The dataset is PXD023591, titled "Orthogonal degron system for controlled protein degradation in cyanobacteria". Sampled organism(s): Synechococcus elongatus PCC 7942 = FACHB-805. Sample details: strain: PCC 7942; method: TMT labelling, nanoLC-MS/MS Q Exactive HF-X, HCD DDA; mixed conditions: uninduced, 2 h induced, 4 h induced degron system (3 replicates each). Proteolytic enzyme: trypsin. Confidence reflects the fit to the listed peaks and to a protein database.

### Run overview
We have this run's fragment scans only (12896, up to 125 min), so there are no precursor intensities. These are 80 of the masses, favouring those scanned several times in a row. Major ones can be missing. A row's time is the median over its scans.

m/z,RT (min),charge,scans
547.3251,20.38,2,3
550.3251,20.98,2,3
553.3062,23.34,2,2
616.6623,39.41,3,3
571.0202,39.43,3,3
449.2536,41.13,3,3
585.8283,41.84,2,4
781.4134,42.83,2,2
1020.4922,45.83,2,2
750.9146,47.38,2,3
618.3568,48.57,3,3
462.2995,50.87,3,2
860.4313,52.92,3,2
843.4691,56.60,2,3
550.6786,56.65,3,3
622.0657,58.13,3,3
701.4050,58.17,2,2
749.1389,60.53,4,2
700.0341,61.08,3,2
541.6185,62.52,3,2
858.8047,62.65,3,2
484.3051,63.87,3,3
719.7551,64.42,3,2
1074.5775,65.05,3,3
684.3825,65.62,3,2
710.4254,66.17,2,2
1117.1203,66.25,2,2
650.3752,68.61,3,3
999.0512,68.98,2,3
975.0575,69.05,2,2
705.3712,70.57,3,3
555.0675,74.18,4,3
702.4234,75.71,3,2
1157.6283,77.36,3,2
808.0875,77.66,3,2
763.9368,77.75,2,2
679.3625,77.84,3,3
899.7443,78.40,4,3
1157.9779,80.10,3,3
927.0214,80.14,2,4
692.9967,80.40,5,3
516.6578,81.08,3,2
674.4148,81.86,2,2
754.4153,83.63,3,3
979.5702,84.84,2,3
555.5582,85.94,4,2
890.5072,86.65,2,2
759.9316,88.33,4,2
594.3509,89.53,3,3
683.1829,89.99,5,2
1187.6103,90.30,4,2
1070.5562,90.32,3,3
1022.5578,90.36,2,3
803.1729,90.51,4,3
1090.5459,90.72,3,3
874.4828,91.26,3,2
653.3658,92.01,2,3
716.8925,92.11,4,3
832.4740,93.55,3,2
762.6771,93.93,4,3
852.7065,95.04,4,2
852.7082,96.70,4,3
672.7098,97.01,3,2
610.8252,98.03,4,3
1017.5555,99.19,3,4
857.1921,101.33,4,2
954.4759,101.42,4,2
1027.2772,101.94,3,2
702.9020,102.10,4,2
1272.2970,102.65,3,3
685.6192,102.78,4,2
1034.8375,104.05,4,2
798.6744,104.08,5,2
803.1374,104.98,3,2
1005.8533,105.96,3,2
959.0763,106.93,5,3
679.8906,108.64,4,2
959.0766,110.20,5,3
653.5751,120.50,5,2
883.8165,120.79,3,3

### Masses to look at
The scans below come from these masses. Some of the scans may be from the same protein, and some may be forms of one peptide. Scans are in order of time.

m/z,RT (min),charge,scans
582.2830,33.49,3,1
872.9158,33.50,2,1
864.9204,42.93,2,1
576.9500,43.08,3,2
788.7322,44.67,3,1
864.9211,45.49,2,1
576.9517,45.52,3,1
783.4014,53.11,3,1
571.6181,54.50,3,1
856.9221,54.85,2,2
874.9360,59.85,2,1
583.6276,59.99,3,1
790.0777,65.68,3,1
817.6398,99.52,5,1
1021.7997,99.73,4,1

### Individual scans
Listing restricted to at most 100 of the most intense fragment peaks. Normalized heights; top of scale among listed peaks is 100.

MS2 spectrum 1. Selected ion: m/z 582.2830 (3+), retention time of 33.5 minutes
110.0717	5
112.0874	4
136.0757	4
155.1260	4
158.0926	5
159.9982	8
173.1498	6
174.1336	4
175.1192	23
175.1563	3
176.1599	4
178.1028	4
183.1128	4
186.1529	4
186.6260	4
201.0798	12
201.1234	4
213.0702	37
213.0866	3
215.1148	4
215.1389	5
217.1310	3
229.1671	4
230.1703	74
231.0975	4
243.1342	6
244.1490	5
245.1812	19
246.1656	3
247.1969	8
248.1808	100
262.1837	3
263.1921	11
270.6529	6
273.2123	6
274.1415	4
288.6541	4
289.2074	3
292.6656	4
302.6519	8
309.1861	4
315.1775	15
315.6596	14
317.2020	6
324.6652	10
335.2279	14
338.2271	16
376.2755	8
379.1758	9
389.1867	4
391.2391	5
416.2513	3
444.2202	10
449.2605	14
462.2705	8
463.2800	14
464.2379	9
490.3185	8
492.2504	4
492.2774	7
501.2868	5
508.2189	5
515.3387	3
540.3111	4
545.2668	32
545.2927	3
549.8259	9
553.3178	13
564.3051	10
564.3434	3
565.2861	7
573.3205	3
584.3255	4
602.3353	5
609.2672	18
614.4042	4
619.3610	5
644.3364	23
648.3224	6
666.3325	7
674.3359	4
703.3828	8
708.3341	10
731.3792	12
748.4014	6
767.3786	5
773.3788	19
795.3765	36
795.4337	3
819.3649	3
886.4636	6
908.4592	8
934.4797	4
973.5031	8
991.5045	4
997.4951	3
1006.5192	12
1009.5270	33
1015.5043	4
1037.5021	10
Peak labels: {"175.1192": "y1", "379.1758": "y3", "508.2189": "y4", "609.2672": "y5", "708.3341": "y6", "317.2020": "b1", "464.2379": "b2", "565.2861": "b3", "666.3325": "b4", "795.3765": "b5", "908.4592": "b6", "1037.5021": "b7", "158.0926": "y1-17", "315.1775": "y3-64", "444.2202": "y4-64", "545.2668": "y5-64", "644.3364": "y6-64", "773.3788": "y7-64", "819.3649": "y7-18", "886.4636": "y8-64", "1015.5043": "y9-64", "501.2868": "b3-64", "602.3353": "b4-64", "648.3224": "b4-18", "731.3792": "b5-64", "973.5031": "b7-64", "289.2074": "a1", "767.3786": "a5", "112.0874": "Imm-R-17", "230.1703": "intact tag"}
Proposed peptides:
1. [+229.1629]-SM[+15.9949]TTELEVTEGM[+15.9949]R, 99%
Protein: Chaperonin GroEL (groEL, P22879)

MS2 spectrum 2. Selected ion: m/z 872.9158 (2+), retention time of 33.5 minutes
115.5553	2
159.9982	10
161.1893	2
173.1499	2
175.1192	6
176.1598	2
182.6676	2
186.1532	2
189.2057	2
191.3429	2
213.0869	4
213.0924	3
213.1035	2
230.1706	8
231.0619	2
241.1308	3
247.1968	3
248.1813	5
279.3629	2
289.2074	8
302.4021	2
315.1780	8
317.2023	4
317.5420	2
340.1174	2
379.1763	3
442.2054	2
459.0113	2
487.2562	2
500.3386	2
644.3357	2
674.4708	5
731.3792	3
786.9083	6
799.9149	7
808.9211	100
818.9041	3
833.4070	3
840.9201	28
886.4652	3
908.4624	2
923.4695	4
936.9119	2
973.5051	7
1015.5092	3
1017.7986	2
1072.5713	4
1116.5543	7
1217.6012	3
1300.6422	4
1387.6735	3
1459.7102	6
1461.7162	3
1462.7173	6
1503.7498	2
Same neutral mass as scan 1, in a different charge state and at about the same time. Shared peaks include scan 1's b1, b6, y1 and y3.
Peak labels: {"175.1192": "y1", "379.1763": "y3", "317.2023": "b1", "908.4624": "b6", "315.1780": "y3-64", "644.3357": "y6-64", "886.4652": "y8-64", "1015.5092": "y9-64", "1116.5543": "y10-64", "1217.6012": "y11-64", "731.3792": "b5-64", "973.5051": "b7-64", "1072.5713": "b8-64", "289.2074": "a1", "840.9201": "precursor-64(2+)", "230.1706": "intact tag"}
Proposed peptides:
1. [+229.1629]-SM[+15.9949]TTELEVTEGM[+15.9949]R, 90%
Protein: Chaperonin GroEL (groEL, P22879)

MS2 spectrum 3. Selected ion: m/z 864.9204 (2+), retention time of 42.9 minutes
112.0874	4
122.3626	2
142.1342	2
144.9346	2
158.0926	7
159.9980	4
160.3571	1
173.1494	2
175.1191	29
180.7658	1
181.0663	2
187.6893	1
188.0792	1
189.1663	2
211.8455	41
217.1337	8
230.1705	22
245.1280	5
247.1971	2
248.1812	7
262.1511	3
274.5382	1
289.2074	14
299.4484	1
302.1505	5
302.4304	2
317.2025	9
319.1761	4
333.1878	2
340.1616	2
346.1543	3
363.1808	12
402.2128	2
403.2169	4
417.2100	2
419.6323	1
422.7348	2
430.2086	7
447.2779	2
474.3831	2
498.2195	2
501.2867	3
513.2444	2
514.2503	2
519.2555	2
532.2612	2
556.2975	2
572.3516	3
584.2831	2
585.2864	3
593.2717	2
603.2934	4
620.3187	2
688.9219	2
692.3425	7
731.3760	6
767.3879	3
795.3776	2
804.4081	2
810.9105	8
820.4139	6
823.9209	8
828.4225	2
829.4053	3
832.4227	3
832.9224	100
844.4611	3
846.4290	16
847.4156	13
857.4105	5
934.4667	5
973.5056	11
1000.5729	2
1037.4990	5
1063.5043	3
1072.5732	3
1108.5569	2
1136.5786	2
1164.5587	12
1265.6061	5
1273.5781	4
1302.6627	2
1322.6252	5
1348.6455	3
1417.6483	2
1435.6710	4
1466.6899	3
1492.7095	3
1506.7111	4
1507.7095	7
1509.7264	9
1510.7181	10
Relative to scan 2, the neutral mass is about 15.99 Da lighter. Shared peaks include that scan's b1 and y1. Moved by the same mass: scan 2's y3 to 363.1808.
Peak labels: {"175.1191": "y1", "363.1808": "y3", "593.2717": "y5", "692.3425": "y6", "934.4667": "y8", "1063.5043": "y9", "532.2612": "y9(2+)", "1164.5587": "y10", "1265.6061": "y11", "317.2025": "b1", "795.3776": "b5", "1037.4990": "b7", "1136.5786": "b8", "158.0926": "y1-17", "346.1543": "y3-17", "501.2867": "b3-64", "731.3760": "b5-64", "844.4611": "b6-64", "973.5056": "b7-64", "1072.5732": "b8-64", "1302.6627": "b10-64", "1348.6455": "b10-18", "289.2074": "a1", "832.9224": "precursor-64(2+)", "112.0874": "Imm-R-17", "230.1705": "intact tag"}
Proposed peptides:
1. [+229.1629]-SM[+15.9949]TTELEVTEGMR, 99%
Protein: Chaperonin GroEL (groEL, P22879)

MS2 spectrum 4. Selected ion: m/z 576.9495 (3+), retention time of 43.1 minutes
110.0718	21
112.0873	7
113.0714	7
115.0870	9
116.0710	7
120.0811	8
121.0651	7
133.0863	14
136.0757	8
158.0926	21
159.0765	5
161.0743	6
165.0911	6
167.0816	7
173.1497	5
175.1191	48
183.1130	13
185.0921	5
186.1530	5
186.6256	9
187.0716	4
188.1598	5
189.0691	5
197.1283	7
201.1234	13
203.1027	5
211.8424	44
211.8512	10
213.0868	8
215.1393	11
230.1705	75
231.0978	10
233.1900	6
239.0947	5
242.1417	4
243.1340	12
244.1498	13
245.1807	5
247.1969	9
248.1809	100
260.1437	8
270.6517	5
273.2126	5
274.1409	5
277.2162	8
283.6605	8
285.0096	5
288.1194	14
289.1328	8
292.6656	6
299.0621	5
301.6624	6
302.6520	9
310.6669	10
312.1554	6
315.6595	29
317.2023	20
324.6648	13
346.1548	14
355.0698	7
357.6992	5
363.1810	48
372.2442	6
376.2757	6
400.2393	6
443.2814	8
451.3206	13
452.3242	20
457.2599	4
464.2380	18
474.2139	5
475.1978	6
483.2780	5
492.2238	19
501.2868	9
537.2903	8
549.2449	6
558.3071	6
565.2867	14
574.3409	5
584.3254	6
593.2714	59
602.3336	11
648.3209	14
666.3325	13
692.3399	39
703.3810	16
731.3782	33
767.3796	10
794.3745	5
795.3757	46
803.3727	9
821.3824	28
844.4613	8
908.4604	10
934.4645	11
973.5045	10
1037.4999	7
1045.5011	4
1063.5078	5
Same neutral mass as scan 3, at another charge and at about the same time. Recurring here: scan 3's b5, b7, y1, y3, y5, y6, y8 and y9.
Peak labels: {"175.1191": "y1", "363.1810": "y3", "492.2238": "y4", "593.2714": "y5", "692.3399": "y6", "821.3824": "y7", "934.4645": "y8", "1063.5078": "y9", "317.2023": "b1", "464.2380": "b2", "565.2867": "b3", "666.3325": "b4", "795.3757": "b5", "908.4604": "b6", "1037.4999": "b7", "158.0926": "y1-17", "289.1328": "y2-17", "346.1548": "y3-17", "474.2139": "y4-18", "475.1978": "y4-17", "803.3727": "y7-18", "1045.5011": "y9-18", "400.2393": "b2-64", "501.2868": "b3-64", "602.3336": "b4-64", "648.3209": "b4-18", "731.3782": "b5-64", "844.4613": "b6-64", "973.5045": "b7-64", "537.2903": "a3", "767.3796": "a5", "288.1194": "internal TEG", "112.0873": "Imm-R-17", "230.1705": "intact tag"}
Proposed peptides:
1. [+229.1629]-SM[+15.9949]TTELEVTEGMR, 99%
Protein: Chaperonin GroEL (groEL, P22879)

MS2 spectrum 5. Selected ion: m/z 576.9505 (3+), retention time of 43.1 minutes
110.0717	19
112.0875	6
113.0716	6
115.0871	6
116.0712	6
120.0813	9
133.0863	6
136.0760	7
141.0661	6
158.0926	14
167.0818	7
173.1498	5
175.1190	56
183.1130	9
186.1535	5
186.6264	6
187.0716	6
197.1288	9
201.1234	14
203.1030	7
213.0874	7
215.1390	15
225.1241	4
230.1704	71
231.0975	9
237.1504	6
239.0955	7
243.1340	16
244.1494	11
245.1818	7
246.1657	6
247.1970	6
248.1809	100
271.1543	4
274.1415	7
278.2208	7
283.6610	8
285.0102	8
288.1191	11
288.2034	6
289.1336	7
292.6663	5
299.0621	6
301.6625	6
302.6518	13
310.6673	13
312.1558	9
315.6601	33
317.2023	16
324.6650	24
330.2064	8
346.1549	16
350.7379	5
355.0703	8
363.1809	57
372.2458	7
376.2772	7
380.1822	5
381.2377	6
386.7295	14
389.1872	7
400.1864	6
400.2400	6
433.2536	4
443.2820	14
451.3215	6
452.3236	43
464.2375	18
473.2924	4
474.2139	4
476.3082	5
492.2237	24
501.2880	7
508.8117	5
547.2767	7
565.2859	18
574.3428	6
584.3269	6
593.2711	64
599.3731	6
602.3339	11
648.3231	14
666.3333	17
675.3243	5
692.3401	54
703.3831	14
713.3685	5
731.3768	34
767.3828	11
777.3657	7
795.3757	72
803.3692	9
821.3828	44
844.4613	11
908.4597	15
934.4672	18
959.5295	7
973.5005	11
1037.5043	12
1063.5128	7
Same precursor as scan 4 and at about the same time. The peaks in common include scan 4's y1, y3, y4, y5, y6, y7, y8 and y9.
Peak labels: {"175.1190": "y1", "363.1809": "y3", "492.2237": "y4", "593.2711": "y5", "692.3401": "y6", "821.3828": "y7", "934.4672": "y8", "1063.5128": "y9", "317.2023": "b1", "464.2375": "b2", "565.2859": "b3", "666.3333": "b4", "795.3757": "b5", "908.4597": "b6", "1037.5043": "b7", "158.0926": "y1-17", "289.1336": "y2-17", "346.1549": "y3-17", "474.2139": "y4-18", "803.3692": "y7-18", "400.2400": "b2-64", "501.2880": "b3-64", "547.2767": "b3-18", "602.3339": "b4-64", "648.3231": "b4-18", "731.3768": "b5-64", "777.3657": "b5-18", "844.4613": "b6-64", "973.5005": "b7-64", "767.3828": "a5", "183.1130": "internal VT-18", "187.0716": "internal EG", "201.1234": "internal VT", "203.1030": "internal TT", "213.0874": "internal TE-18", "215.1390": "internal EL-28", "225.1241": "internal EL-18", "231.0975": "internal TE", "243.1340": "internal EL", "288.1191": "internal TEG", "112.0875": "Imm-R-17", "230.1704": "intact tag"}
Proposed peptides:
1. [+229.1629]-SM[+15.9949]TTELEVTEGMR, 99%
Protein: Chaperonin GroEL (groEL, P22879)

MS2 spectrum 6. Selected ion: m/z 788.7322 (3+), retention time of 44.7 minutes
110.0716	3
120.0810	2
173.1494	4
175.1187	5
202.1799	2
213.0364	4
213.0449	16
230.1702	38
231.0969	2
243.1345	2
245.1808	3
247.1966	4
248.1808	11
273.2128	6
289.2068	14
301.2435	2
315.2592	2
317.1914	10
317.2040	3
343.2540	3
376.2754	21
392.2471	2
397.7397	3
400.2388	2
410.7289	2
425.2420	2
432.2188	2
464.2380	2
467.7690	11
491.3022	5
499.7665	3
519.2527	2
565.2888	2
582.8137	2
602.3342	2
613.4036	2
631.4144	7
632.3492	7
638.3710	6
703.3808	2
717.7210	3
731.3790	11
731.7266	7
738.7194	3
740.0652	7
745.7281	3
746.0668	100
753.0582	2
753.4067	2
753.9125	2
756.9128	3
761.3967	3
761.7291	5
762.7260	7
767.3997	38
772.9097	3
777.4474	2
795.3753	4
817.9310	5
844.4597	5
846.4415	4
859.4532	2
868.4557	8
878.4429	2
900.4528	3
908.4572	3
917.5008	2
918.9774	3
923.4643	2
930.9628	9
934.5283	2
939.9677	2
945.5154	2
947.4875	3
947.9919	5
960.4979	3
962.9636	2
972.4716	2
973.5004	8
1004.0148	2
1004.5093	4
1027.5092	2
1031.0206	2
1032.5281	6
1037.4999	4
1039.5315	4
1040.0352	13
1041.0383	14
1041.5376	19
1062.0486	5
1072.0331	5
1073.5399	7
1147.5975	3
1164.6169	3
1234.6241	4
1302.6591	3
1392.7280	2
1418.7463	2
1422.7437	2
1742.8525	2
Compared with scan 1, the neutral mass is about 619.35 Da heavier. Shared peaks include scan 1's b1, b2, b3, b5, b6 and b7.
Peak labels: {"376.2754": "y1", "491.3022": "y2", "638.3710": "y3", "397.7397": "y4(2+)", "499.7665": "y6(2+)", "900.4528": "y13(2+)", "317.2040": "b1", "464.2380": "b2", "565.2888": "b3", "795.3753": "b5", "908.4572": "b6", "1037.4999": "b7", "777.4474": "y4-17", "934.5283": "y6-64", "467.7690": "y6-64(2+)", "1164.6169": "y8-64", "1392.7280": "y10-64", "868.4557": "y13-64(2+)", "400.2388": "b2-64", "602.3342": "b4-64", "731.3790": "b5-64", "844.4597": "b6-64", "973.5004": "b7-64", "1302.6591": "b10-64", "289.2068": "a1", "767.3997": "precursor-64(3+)", "120.0810": "Imm-F", "230.1702": "intact tag"}
Proposed peptides:
1. [+229.1629]-SM[+15.9949]TTELEVTEGM[+15.9949]RFDK[+229.1629], 90%
Protein: Chaperonin GroEL (groEL, P22879)

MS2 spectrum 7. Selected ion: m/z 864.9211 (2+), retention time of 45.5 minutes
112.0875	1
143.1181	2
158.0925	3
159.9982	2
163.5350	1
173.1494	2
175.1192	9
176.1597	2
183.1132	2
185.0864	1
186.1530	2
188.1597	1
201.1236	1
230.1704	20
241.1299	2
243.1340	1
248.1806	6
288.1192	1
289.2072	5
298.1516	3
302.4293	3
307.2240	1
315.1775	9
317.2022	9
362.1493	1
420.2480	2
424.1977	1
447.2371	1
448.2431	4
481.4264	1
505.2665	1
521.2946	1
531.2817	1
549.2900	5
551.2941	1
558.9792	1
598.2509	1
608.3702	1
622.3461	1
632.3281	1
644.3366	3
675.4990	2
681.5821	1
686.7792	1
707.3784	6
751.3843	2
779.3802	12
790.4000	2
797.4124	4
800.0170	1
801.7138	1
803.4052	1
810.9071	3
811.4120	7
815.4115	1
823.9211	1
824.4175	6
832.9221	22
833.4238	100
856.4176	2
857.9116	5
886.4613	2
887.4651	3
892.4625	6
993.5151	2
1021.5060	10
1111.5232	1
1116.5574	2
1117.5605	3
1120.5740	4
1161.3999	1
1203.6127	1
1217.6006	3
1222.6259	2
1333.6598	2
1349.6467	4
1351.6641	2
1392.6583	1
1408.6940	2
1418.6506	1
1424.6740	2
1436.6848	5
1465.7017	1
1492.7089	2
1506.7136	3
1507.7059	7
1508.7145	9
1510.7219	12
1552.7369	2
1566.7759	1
Against scan 2, this peptide measures about 15.99 Da lighter. The peaks in common include that scan's b1 and y1. Shifted by that mass: that scan's b6 to 892.4625.
Peak labels: {"175.1192": "y1", "317.2022": "b1", "448.2431": "b2", "549.2900": "b3", "779.3802": "b5", "892.4625": "b6", "1021.5060": "b7", "1120.5740": "b8", "158.0925": "y1-17", "315.1775": "y3-64", "362.1493": "y3-17", "644.3366": "y6-64", "886.4613": "y8-64", "1116.5574": "y10-64", "1217.6006": "y11-64", "531.2817": "b3-18", "632.3281": "b4-18", "1203.6127": "b9-18", "289.2072": "a1", "420.2480": "a2", "521.2946": "a3", "751.3843": "a5", "993.5151": "a7", "832.9221": "precursor-64(2+)", "112.0875": "Imm-R-17", "230.1704": "intact tag"}
Proposed peptides:
1. [+229.1629]-SMTTELEVTEGM[+15.9949]R, 99%
Protein: Chaperonin GroEL (groEL, P22879)

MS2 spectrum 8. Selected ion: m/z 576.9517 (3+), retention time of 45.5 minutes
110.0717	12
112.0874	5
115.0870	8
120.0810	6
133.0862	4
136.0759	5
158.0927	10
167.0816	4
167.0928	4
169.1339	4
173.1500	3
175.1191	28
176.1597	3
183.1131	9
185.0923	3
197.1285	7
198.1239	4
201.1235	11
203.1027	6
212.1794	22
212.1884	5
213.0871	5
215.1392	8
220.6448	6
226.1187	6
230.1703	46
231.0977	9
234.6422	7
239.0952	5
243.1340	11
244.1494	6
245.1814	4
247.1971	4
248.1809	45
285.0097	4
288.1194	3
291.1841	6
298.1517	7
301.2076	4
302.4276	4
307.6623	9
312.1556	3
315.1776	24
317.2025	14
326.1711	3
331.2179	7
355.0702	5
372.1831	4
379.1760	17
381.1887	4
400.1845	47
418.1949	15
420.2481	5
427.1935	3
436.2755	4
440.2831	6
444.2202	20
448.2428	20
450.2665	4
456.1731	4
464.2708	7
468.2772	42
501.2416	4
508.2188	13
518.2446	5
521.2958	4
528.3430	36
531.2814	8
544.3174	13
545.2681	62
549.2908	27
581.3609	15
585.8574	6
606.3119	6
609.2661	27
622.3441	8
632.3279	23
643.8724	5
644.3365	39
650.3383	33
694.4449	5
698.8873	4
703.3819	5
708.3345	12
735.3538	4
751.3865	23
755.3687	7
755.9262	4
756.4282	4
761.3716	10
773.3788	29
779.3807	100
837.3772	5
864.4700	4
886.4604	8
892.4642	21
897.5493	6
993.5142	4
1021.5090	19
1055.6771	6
The same neutral mass as scan 7, at another charge and at about the same time. Recurring here: scan 7's b1, b2, b3, b5, b6, b7 and y1.
Peak labels: {"175.1191": "y1", "379.1760": "y3", "508.2188": "y4", "609.2661": "y5", "708.3345": "y6", "837.3772": "y7", "317.2025": "b1", "448.2428": "b2", "549.2908": "b3", "650.3383": "b4", "779.3807": "b5", "892.4642": "b6", "1021.5090": "b7", "158.0927": "y1-17", "315.1776": "y3-64", "444.2202": "y4-64", "545.2681": "y5-64", "644.3365": "y6-64", "773.3788": "y7-64", "886.4604": "y8-64", "531.2814": "b3-18", "632.3279": "b4-18", "761.3716": "b5-18", "420.2481": "a2", "521.2958": "a3", "622.3441": "a4", "751.3865": "a5", "864.4700": "a6", "993.5142": "a7", "288.1194": "internal TEG", "112.0874": "Imm-R-17", "230.1703": "intact tag"}
Proposed peptides:
1. [+229.1629]-SMTTELEVTEGM[+15.9949]R, 99%
Protein: Chaperonin GroEL (groEL, P22879)

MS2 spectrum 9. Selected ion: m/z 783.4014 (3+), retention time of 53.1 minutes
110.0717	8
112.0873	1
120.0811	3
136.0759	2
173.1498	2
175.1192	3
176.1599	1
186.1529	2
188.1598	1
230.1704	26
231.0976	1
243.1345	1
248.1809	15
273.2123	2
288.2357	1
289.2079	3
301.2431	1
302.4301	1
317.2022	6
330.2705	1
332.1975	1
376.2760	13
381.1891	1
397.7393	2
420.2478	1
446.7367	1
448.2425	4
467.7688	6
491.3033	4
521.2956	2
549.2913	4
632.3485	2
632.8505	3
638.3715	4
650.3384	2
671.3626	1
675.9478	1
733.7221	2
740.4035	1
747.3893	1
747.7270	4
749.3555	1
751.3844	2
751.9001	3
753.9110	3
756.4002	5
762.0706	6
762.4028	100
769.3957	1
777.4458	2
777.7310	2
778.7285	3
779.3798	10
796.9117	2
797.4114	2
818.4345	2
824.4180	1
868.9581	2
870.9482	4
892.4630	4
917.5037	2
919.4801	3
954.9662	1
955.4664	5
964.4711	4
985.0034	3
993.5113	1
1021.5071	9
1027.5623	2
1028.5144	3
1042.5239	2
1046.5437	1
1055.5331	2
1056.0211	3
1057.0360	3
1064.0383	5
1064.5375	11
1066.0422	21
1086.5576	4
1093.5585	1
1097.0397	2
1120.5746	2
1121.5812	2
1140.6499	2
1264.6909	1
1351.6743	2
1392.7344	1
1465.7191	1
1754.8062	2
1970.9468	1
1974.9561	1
Compared with scan 6, the neutral mass is about 15.99 Da lighter. The peaks in common include that scan's b1, y1, y2, y3 and y4(2+). Moved by the same mass: that scan's b2 to 448.2425, b3 to 549.2913, b5 to 779.3798, b6 to 892.4630, b7 to 1021.5071.
Peak labels: {"376.2760": "y1", "491.3033": "y2", "638.3715": "y3", "397.7393": "y4(2+)", "317.2022": "b1", "448.2425": "b2", "549.2913": "b3", "650.3384": "b4", "779.3798": "b5", "892.4630": "b6", "1021.5071": "b7", "1120.5746": "b8", "777.4458": "y4-17", "1392.7344": "y10-64", "289.2079": "a1", "420.2478": "a2", "521.2956": "a3", "751.3844": "a5", "993.5113": "a7", "762.0706": "precursor-64(3+)", "777.7310": "precursor-17(3+)", "112.0873": "Imm-R-17", "120.0811": "Imm-F", "230.1704": "intact tag", "1121.5812": "b8+i"}
Proposed peptides:
1. [+229.1629]-SMTTELEVTEGM[+15.9949]RFDK[+229.1629], 99%
Protein: Chaperonin GroEL (groEL, P22879)

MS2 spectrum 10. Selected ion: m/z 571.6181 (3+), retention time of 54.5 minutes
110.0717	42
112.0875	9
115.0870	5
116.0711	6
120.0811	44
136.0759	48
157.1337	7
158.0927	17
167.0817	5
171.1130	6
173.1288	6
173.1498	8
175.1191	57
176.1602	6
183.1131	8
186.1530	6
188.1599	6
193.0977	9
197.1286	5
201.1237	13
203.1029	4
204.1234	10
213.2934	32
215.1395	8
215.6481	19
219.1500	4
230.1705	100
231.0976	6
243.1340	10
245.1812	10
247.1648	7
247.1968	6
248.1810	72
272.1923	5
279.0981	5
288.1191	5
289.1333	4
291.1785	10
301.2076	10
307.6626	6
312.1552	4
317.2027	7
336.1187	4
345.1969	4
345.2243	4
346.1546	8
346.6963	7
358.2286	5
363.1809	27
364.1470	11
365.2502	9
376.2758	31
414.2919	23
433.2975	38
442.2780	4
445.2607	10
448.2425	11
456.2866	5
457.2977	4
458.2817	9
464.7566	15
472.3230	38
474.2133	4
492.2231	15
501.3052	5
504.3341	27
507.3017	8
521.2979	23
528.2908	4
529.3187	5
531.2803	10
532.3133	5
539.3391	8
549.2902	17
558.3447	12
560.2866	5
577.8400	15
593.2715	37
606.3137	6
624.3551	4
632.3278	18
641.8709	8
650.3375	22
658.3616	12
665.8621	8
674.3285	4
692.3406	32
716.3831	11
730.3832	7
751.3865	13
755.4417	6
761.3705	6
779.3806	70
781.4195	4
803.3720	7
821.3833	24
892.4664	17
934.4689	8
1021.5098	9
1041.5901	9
Compared with scan 3, this peptide measures about 15.99 Da lighter. Recurring here: scan 3's b1, y1, y3, y5, y6 and y8. Shifted by that mass: scan 3's b5 to 779.3806, b7 to 1021.5098.
Peak labels: {"175.1191": "y1", "363.1809": "y3", "492.2231": "y4", "593.2715": "y5", "692.3406": "y6", "821.3833": "y7", "934.4689": "y8", "317.2027": "b1", "448.2425": "b2", "549.2902": "b3", "650.3375": "b4", "779.3806": "b5", "892.4664": "b6", "1021.5098": "b7", "158.0927": "y1-17", "289.1333": "y2-17", "346.1546": "y3-17", "474.2133": "y4-18", "674.3285": "y6-18", "803.3720": "y7-18", "531.2803": "b3-18", "632.3278": "b4-18", "761.3705": "b5-18", "521.2979": "a3", "751.3865": "a5", "288.1191": "internal TEG", "112.0875": "Imm-R-17", "230.1705": "intact tag"}
Proposed peptides:
1. [+229.1629]-SMTTELEVTEGMR, 99%
Protein: Chaperonin GroEL (groEL, P22879)

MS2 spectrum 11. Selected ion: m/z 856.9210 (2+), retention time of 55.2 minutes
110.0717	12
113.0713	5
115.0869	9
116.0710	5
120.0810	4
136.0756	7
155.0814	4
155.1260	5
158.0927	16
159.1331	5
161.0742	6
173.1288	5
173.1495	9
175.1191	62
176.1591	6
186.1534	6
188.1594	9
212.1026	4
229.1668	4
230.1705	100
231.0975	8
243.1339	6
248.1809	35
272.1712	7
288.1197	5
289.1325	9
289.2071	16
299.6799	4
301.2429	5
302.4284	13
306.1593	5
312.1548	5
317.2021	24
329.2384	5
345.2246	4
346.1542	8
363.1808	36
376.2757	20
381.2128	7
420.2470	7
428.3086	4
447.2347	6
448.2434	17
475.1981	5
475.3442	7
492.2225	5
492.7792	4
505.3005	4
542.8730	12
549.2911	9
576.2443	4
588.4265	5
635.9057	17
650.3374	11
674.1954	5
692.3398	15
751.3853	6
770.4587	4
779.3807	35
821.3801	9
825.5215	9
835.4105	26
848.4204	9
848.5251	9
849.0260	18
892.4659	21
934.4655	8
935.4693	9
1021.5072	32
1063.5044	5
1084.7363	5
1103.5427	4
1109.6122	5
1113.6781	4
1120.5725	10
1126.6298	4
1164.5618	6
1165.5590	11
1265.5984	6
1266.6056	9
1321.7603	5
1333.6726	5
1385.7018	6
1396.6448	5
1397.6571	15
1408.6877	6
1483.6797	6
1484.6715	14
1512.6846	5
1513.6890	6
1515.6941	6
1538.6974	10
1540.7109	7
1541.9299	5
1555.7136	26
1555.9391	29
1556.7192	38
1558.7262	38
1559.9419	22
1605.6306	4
Same neutral mass as scan 10, in a different charge state. The peaks in common include scan 10's b6, b7, y1, y3, y4, y6, y7 and y8.
Peak labels: {"175.1191": "y1", "306.1593": "y2", "363.1808": "y3", "492.2225": "y4", "692.3398": "y6", "821.3801": "y7", "934.4655": "y8", "1063.5044": "y9", "1164.5618": "y10", "1265.5984": "y11", "1396.6448": "y12", "317.2021": "b1", "448.2434": "b2", "549.2911": "b3", "650.3374": "b4", "779.3807": "b5", "892.4659": "b6", "1021.5072": "b7", "1120.5725": "b8", "158.0927": "y1-17", "289.1325": "y2-17", "346.1542": "y3-17", "475.1981": "y4-17", "576.2443": "y5-17", "289.2071": "a1", "420.2470": "a2", "751.3853": "a5", "288.1197": "internal TEG", "230.1705": "intact tag", "935.4693": "y8+i"}
Proposed peptides:
1. [+229.1629]-SMTTELEVTEGMR, 99%
Protein: Chaperonin GroEL (groEL, P22879)

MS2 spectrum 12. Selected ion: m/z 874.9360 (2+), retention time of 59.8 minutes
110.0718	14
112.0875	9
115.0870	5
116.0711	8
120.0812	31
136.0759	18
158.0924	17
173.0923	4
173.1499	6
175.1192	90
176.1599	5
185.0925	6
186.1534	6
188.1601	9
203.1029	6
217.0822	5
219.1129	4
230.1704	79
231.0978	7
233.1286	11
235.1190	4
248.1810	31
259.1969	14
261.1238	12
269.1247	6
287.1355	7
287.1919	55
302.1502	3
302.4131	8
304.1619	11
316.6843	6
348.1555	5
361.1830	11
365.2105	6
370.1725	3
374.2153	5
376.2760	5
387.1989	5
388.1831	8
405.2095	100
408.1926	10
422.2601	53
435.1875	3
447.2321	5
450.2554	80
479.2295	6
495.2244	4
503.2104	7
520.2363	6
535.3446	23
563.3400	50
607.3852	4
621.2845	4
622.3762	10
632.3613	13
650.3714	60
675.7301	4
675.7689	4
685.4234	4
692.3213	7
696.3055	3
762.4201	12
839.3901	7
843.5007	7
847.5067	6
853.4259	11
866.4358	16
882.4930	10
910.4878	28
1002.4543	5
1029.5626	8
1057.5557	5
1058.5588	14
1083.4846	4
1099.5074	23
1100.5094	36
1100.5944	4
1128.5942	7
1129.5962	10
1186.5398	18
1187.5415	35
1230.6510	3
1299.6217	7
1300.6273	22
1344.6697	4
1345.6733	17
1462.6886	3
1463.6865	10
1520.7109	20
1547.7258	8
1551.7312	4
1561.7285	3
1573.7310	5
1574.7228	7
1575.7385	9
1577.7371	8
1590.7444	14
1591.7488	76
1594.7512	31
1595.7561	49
Peak labels: {"175.1192": "y1", "304.1619": "y2", "405.2095": "y3", "520.2363": "y4", "621.2845": "y5", "692.3213": "y6", "839.3901": "y7", "1002.4543": "y8", "1099.5074": "y9", "1186.5398": "y10", "1299.6217": "y11", "1462.6886": "y12", "287.1919": "b1", "450.2554": "b2", "563.3400": "b3", "650.3714": "b4", "910.4878": "b6", "1057.5557": "b7", "1128.5942": "b8", "1344.6697": "b10", "158.0924": "y1-17", "287.1355": "y2-17", "387.1989": "y3-18", "388.1831": "y3-17", "503.2104": "y4-17", "632.3613": "b4-18", "259.1969": "a1", "422.2601": "a2", "535.3446": "a3", "622.3762": "a4", "882.4930": "a6", "1029.5626": "a7", "1100.5944": "a8", "173.0923": "internal AT", "185.0925": "internal SP", "203.1029": "internal TE-28", "217.0822": "internal TD", "219.1129": "internal FA", "231.0978": "internal TE", "233.1286": "internal PY-28", "261.1238": "internal PY", "348.1555": "internal SPY", "408.1926": "internal PYF", "435.1875": "internal FATD", "479.2295": "internal PYFA", "495.2244": "internal SPYF", "112.0875": "Imm-R-17", "120.0812": "Imm-F", "136.0759": "Imm-Y", "230.1704": "intact tag"}
Proposed peptides:
1. [+229.1629]-GYISPYFATDTER, 99%
Protein: Chaperonin GroEL (groEL, P22879)

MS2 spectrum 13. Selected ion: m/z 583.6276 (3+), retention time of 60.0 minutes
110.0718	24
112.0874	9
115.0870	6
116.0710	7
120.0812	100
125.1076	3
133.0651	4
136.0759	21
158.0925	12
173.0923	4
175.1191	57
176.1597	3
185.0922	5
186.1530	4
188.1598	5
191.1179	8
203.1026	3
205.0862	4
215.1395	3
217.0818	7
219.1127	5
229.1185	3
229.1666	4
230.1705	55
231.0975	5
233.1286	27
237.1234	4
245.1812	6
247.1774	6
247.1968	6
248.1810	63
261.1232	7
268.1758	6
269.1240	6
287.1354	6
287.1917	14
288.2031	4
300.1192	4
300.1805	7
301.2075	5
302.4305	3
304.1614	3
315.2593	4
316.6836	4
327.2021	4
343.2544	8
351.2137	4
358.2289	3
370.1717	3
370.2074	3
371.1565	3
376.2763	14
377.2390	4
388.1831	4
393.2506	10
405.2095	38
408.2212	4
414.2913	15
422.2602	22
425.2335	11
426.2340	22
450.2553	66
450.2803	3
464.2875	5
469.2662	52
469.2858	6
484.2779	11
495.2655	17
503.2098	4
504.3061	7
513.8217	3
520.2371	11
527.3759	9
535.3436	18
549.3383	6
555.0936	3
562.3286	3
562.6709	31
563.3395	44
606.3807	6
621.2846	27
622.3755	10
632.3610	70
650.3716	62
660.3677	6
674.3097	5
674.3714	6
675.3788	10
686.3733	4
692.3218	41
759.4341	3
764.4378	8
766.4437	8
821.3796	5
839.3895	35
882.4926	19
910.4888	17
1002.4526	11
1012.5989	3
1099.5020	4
Same neutral mass as scan 12, at another charge and at about the same time. The peaks in common include that scan's y2, y3, y4, y5, y6, y7, y8 and y9.
Peak labels: {"175.1191": "y1", "304.1614": "y2", "405.2095": "y3", "520.2371": "y4", "621.2846": "y5", "692.3218": "y6", "839.3895": "y7", "1002.4526": "y8", "1099.5020": "y9", "287.1917": "b1", "450.2553": "b2", "563.3395": "b3", "650.3716": "b4", "910.4888": "b6", "158.0925": "y1-17", "287.1354": "y2-17", "388.1831": "y3-17", "503.2098": "y4-17", "674.3097": "y6-18", "821.3796": "y7-18", "632.3610": "b4-18", "422.2602": "a2", "535.3436": "a3", "622.3755": "a4", "882.4926": "a6", "173.0923": "internal AT", "185.0922": "internal SP", "191.1179": "internal FA-28", "203.1026": "internal TE-28", "217.0818": "internal TD", "219.1127": "internal FA", "231.0975": "internal TE", "233.1286": "internal PY-28", "261.1232": "internal PY", "112.0874": "Imm-R-17", "120.0812": "Imm-F", "136.0759": "Imm-Y", "230.1705": "intact tag"}
Proposed peptides:
1. [+229.1629]-GYISPYFATDTER, 99%
Protein: Chaperonin GroEL (groEL, P22879)

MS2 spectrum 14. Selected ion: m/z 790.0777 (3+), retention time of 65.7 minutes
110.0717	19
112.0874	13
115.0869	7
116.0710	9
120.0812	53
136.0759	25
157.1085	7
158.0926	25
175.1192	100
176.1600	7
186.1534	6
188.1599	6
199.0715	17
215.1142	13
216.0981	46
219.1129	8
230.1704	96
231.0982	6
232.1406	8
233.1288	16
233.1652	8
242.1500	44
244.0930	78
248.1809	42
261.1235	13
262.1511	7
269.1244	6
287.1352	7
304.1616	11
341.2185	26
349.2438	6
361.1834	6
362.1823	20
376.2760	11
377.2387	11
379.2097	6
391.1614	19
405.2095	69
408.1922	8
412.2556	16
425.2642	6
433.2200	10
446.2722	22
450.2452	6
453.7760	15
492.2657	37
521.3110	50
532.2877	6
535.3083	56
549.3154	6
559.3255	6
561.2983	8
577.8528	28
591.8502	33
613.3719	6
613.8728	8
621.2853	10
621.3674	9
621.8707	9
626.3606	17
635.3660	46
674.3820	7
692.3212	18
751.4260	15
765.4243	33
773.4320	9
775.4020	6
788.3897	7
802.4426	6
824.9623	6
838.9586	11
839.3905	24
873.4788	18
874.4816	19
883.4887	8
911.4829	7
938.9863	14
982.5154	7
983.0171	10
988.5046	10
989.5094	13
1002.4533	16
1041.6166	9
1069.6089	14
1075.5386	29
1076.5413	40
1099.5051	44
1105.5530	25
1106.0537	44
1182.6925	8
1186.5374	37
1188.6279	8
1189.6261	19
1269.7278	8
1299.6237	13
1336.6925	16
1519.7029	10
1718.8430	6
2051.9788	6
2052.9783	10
Against scan 13, this peptide measures about 619.35 Da heavier. Recurring here: scan 13's y1, y2, y3, y5, y6, y7, y8 and y9. Shifted by that mass: that scan's b2 to 1069.6089 (b5 here), b3 to 1182.6925 (b6 here), b4 to 1269.7278 (b7 here).
Peak labels: {"175.1192": "y1", "304.1616": "y2", "405.2095": "y3", "621.2853": "y5", "692.3212": "y6", "839.3905": "y7", "1002.4533": "y8", "1099.5051": "y9", "1186.5374": "y10", "1299.6237": "y11", "1519.7029": "y13", "938.9863": "y14(2+)", "377.2387": "b1", "492.2657": "b2", "425.2642": "b3(2+)", "453.7760": "b4(2+)", "1069.6089": "b5", "535.3083": "b5(2+)", "1182.6925": "b6", "591.8502": "b6(2+)", "1269.7278": "b7", "635.3660": "b7(2+)", "765.4243": "b9(2+)", "838.9586": "b10(2+)", "874.4816": "b11(2+)", "982.5154": "b13(2+)", "157.1085": "y1-18", "158.0926": "y1-17", "287.1352": "y2-17", "626.3606": "b7-18(2+)", "349.2438": "a1", "1041.6166": "a5", "219.1129": "internal FA", "231.0982": "internal TE", "233.1288": "internal PY-28", "261.1235": "internal PY", "408.1922": "internal PYF", "112.0874": "Imm-R-17", "120.0812": "Imm-F", "136.0759": "Imm-Y", "230.1704": "intact tag", "983.0171": "b13(2+)+i"}
Proposed peptides:
1. [+229.1629]-FDK[+229.1629]GYISPYFATDTER, 99%
Protein: Chaperonin GroEL (groEL, P22879)

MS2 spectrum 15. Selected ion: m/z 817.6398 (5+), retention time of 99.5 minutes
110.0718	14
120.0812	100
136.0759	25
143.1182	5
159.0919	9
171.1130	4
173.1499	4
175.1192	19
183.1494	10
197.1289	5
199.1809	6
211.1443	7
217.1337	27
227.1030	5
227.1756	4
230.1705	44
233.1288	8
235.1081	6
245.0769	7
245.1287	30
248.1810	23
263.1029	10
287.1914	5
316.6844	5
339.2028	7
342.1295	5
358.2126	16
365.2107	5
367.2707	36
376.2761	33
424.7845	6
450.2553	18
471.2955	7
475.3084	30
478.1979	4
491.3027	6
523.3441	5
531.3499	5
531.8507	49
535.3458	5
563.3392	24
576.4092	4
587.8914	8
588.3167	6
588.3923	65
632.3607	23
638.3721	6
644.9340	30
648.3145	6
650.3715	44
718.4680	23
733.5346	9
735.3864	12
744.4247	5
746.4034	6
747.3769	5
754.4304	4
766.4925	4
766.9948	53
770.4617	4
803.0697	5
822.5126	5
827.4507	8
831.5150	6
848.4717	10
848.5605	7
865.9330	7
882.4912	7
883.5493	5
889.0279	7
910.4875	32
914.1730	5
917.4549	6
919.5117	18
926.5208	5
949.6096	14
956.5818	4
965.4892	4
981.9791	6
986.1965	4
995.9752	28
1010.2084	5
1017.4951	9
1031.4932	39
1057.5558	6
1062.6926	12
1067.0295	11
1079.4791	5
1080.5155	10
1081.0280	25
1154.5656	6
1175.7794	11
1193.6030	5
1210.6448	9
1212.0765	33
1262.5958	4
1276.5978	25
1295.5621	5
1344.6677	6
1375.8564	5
Against scan 13, the neutral mass is about 2335.30 Da heavier. The peaks in common include that scan's b1, b2, b3, b4 and b6.
Peak labels: {"376.2761": "y1", "733.5346": "y2", "367.2707": "y2(2+)", "848.5605": "y3", "424.7845": "y3(2+)", "949.6096": "y4", "475.3084": "y4(2+)", "1062.6926": "y5", "531.8507": "y5(2+)", "1175.7794": "y6", "588.3923": "y6(2+)", "644.9340": "y7(2+)", "718.4680": "y8(2+)", "766.9948": "y9(2+)", "831.5150": "y10(2+)", "889.0279": "y11(2+)", "914.1730": "y19(3+)", "986.1965": "y21(3+)", "287.1914": "b1", "450.2553": "b2", "563.3392": "b3", "650.3715": "b4", "910.4875": "b6", "1057.5558": "b7", "1344.6677": "b10", "865.9330": "b13(2+)", "995.9752": "b15(2+)", "1031.4932": "b16(2+)", "1081.0280": "b17(2+)", "1154.5656": "b18(2+)", "1212.0765": "b19(2+)", "1276.5978": "b20(2+)", "822.5126": "y10-18(2+)", "632.3607": "b4-18", "535.3458": "a3", "882.4912": "a6", "143.1182": "internal AV-28", "171.1130": "internal AV", "199.1809": "internal IL-28", "217.1337": "internal PF-28", "227.1030": "internal EP", "227.1756": "internal IL", "235.1081": "internal FD-28", "245.0769": "internal DE", "245.1287": "internal PF", "263.1029": "internal FD", "342.1295": "internal DEP", "358.2126": "internal PFI", "471.2955": "internal PFIL", "120.0812": "Imm-F", "136.0759": "Imm-Y", "230.1705": "intact tag"}
Proposed peptides:
1. [+229.1629]-GYISPYFATDTERMEAVFDEPFILITDK[+229.1629]K[+229.1629], 99%
Protein: Chaperonin GroEL (groEL, P22879)

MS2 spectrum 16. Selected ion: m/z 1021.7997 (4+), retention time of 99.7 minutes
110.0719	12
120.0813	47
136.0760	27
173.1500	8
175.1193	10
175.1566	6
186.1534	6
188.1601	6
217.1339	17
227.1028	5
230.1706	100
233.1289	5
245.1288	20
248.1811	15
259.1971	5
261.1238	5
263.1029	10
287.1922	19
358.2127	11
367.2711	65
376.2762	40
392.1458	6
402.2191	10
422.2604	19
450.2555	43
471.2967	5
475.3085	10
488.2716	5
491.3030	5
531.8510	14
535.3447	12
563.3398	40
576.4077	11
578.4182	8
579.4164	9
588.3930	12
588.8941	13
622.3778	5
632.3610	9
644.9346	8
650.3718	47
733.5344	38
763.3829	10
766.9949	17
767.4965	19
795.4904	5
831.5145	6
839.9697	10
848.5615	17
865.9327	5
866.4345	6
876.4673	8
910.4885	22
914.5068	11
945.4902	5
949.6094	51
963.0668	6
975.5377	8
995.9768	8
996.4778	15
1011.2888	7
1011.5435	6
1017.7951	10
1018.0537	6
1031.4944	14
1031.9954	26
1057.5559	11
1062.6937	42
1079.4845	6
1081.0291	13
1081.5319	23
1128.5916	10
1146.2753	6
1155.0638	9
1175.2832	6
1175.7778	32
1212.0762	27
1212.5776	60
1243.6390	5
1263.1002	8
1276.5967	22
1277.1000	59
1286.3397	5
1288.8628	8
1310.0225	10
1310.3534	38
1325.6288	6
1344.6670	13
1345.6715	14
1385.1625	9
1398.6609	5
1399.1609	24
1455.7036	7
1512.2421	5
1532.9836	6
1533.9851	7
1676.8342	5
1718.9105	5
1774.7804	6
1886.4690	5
Same neutral mass as scan 15, at another charge and at about the same time. Recurring here: scan 15's y4(2+), y5, y5(2+), y6, y6(2+), y7(2+), y9(2+) and y10(2+).
Peak labels: {"376.2762": "y1", "733.5344": "y2", "367.2711": "y2(2+)", "848.5615": "y3", "949.6094": "y4", "475.3085": "y4(2+)", "1062.6937": "y5", "531.8510": "y5(2+)", "1175.7778": "y6", "588.3930": "y6(2+)", "1288.8628": "y7", "644.9346": "y7(2+)", "1532.9836": "y9", "766.9949": "y9(2+)", "831.5145": "y10(2+)", "287.1922": "b1", "450.2555": "b2", "563.3398": "b3", "650.3718": "b4", "910.4885": "b6", "1057.5559": "b7", "1128.5916": "b8", "1344.6670": "b10", "865.9327": "b13(2+)", "995.9768": "b15(2+)", "1031.4944": "b16(2+)", "1081.0291": "b17(2+)", "1212.0762": "b19(2+)", "1276.5967": "b20(2+)", "1398.6609": "b22(2+)", "632.3610": "b4-18", "259.1971": "a1", "422.2604": "a2", "535.3447": "a3", "622.3778": "a4", "217.1339": "internal PF-28", "227.1028": "internal EP", "233.1289": "internal PY-28", "245.1288": "internal PF", "261.1238": "internal PY", "263.1029": "internal FD", "358.2127": "internal PFI", "392.1458": "internal FDE", "471.2967": "internal PFIL", "120.0813": "Imm-F", "136.0760": "Imm-Y", "230.1706": "intact tag", "588.8941": "y6(2+)+i", "767.4965": "y9(2+)+i", "866.4345": "b13(2+)+i", "996.4778": "b15(2+)+i", "1031.9954": "b16(2+)+i", "1081.5319": "b17(2+)+i", "1212.5776": "b19(2+)+i", "1277.1000": "b20(2+)+i", "1345.6715": "b10+i", "1533.9851": "y9+i"}
Proposed peptides:
1. [+229.1629]-GYISPYFATDTERMEAVFDEPFILITDK[+229.1629]K[+229.1629], 99%
Protein: Chaperonin GroEL (groEL, P22879)

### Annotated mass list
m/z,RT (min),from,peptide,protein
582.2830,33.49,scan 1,[+229.1629]-SM[+15.9949]TTELEVTEGM[+15.9949]R,groEL
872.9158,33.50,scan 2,[+229.1629]-SM[+15.9949]TTELEVTEGM[+15.9949]R,groEL
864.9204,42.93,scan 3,[+229.1629]-SM[+15.9949]TTELEVTEGMR,groEL
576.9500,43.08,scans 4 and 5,[+229.1629]-SM[+15.9949]TTELEVTEGMR,groEL
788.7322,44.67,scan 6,[+229.1629]-SM[+15.9949]TTELEVTEGM[+15.9949]RFDK[+229.1629],groEL
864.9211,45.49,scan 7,[+229.1629]-SMTTELEVTEGM[+15.9949]R,groEL
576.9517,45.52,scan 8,[+229.1629]-SMTTELEVTEGM[+15.9949]R,groEL
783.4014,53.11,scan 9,[+229.1629]-SMTTELEVTEGM[+15.9949]RFDK[+229.1629],groEL
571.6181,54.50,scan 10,[+229.1629]-SMTTELEVTEGMR,groEL
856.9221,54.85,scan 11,[+229.1629]-SMTTELEVTEGMR,groEL
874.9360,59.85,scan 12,[+229.1629]-GYISPYFATDTER,groEL
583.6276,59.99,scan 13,[+229.1629]-GYISPYFATDTER,groEL
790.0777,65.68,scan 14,[+229.1629]-FDK[+229.1629]GYISPYFATDTER,groEL
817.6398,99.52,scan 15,[+229.1629]-GYISPYFATDTERMEAVFDEPFILITDK[+229.1629]K[+229.1629],groEL
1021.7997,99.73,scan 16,[+229.1629]-GYISPYFATDTERMEAVFDEPFILITDK[+229.1629]K[+229.1629],groEL

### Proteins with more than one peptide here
- Scans 1, 2, 3, 4, 5, 6, 7, 8, 9, 10, 11, 12, 13, 14, 15 and 16: 5 peptides of Chaperonin GroEL (groEL, P22879). These scans cover residues 181-225 of its 544 residues.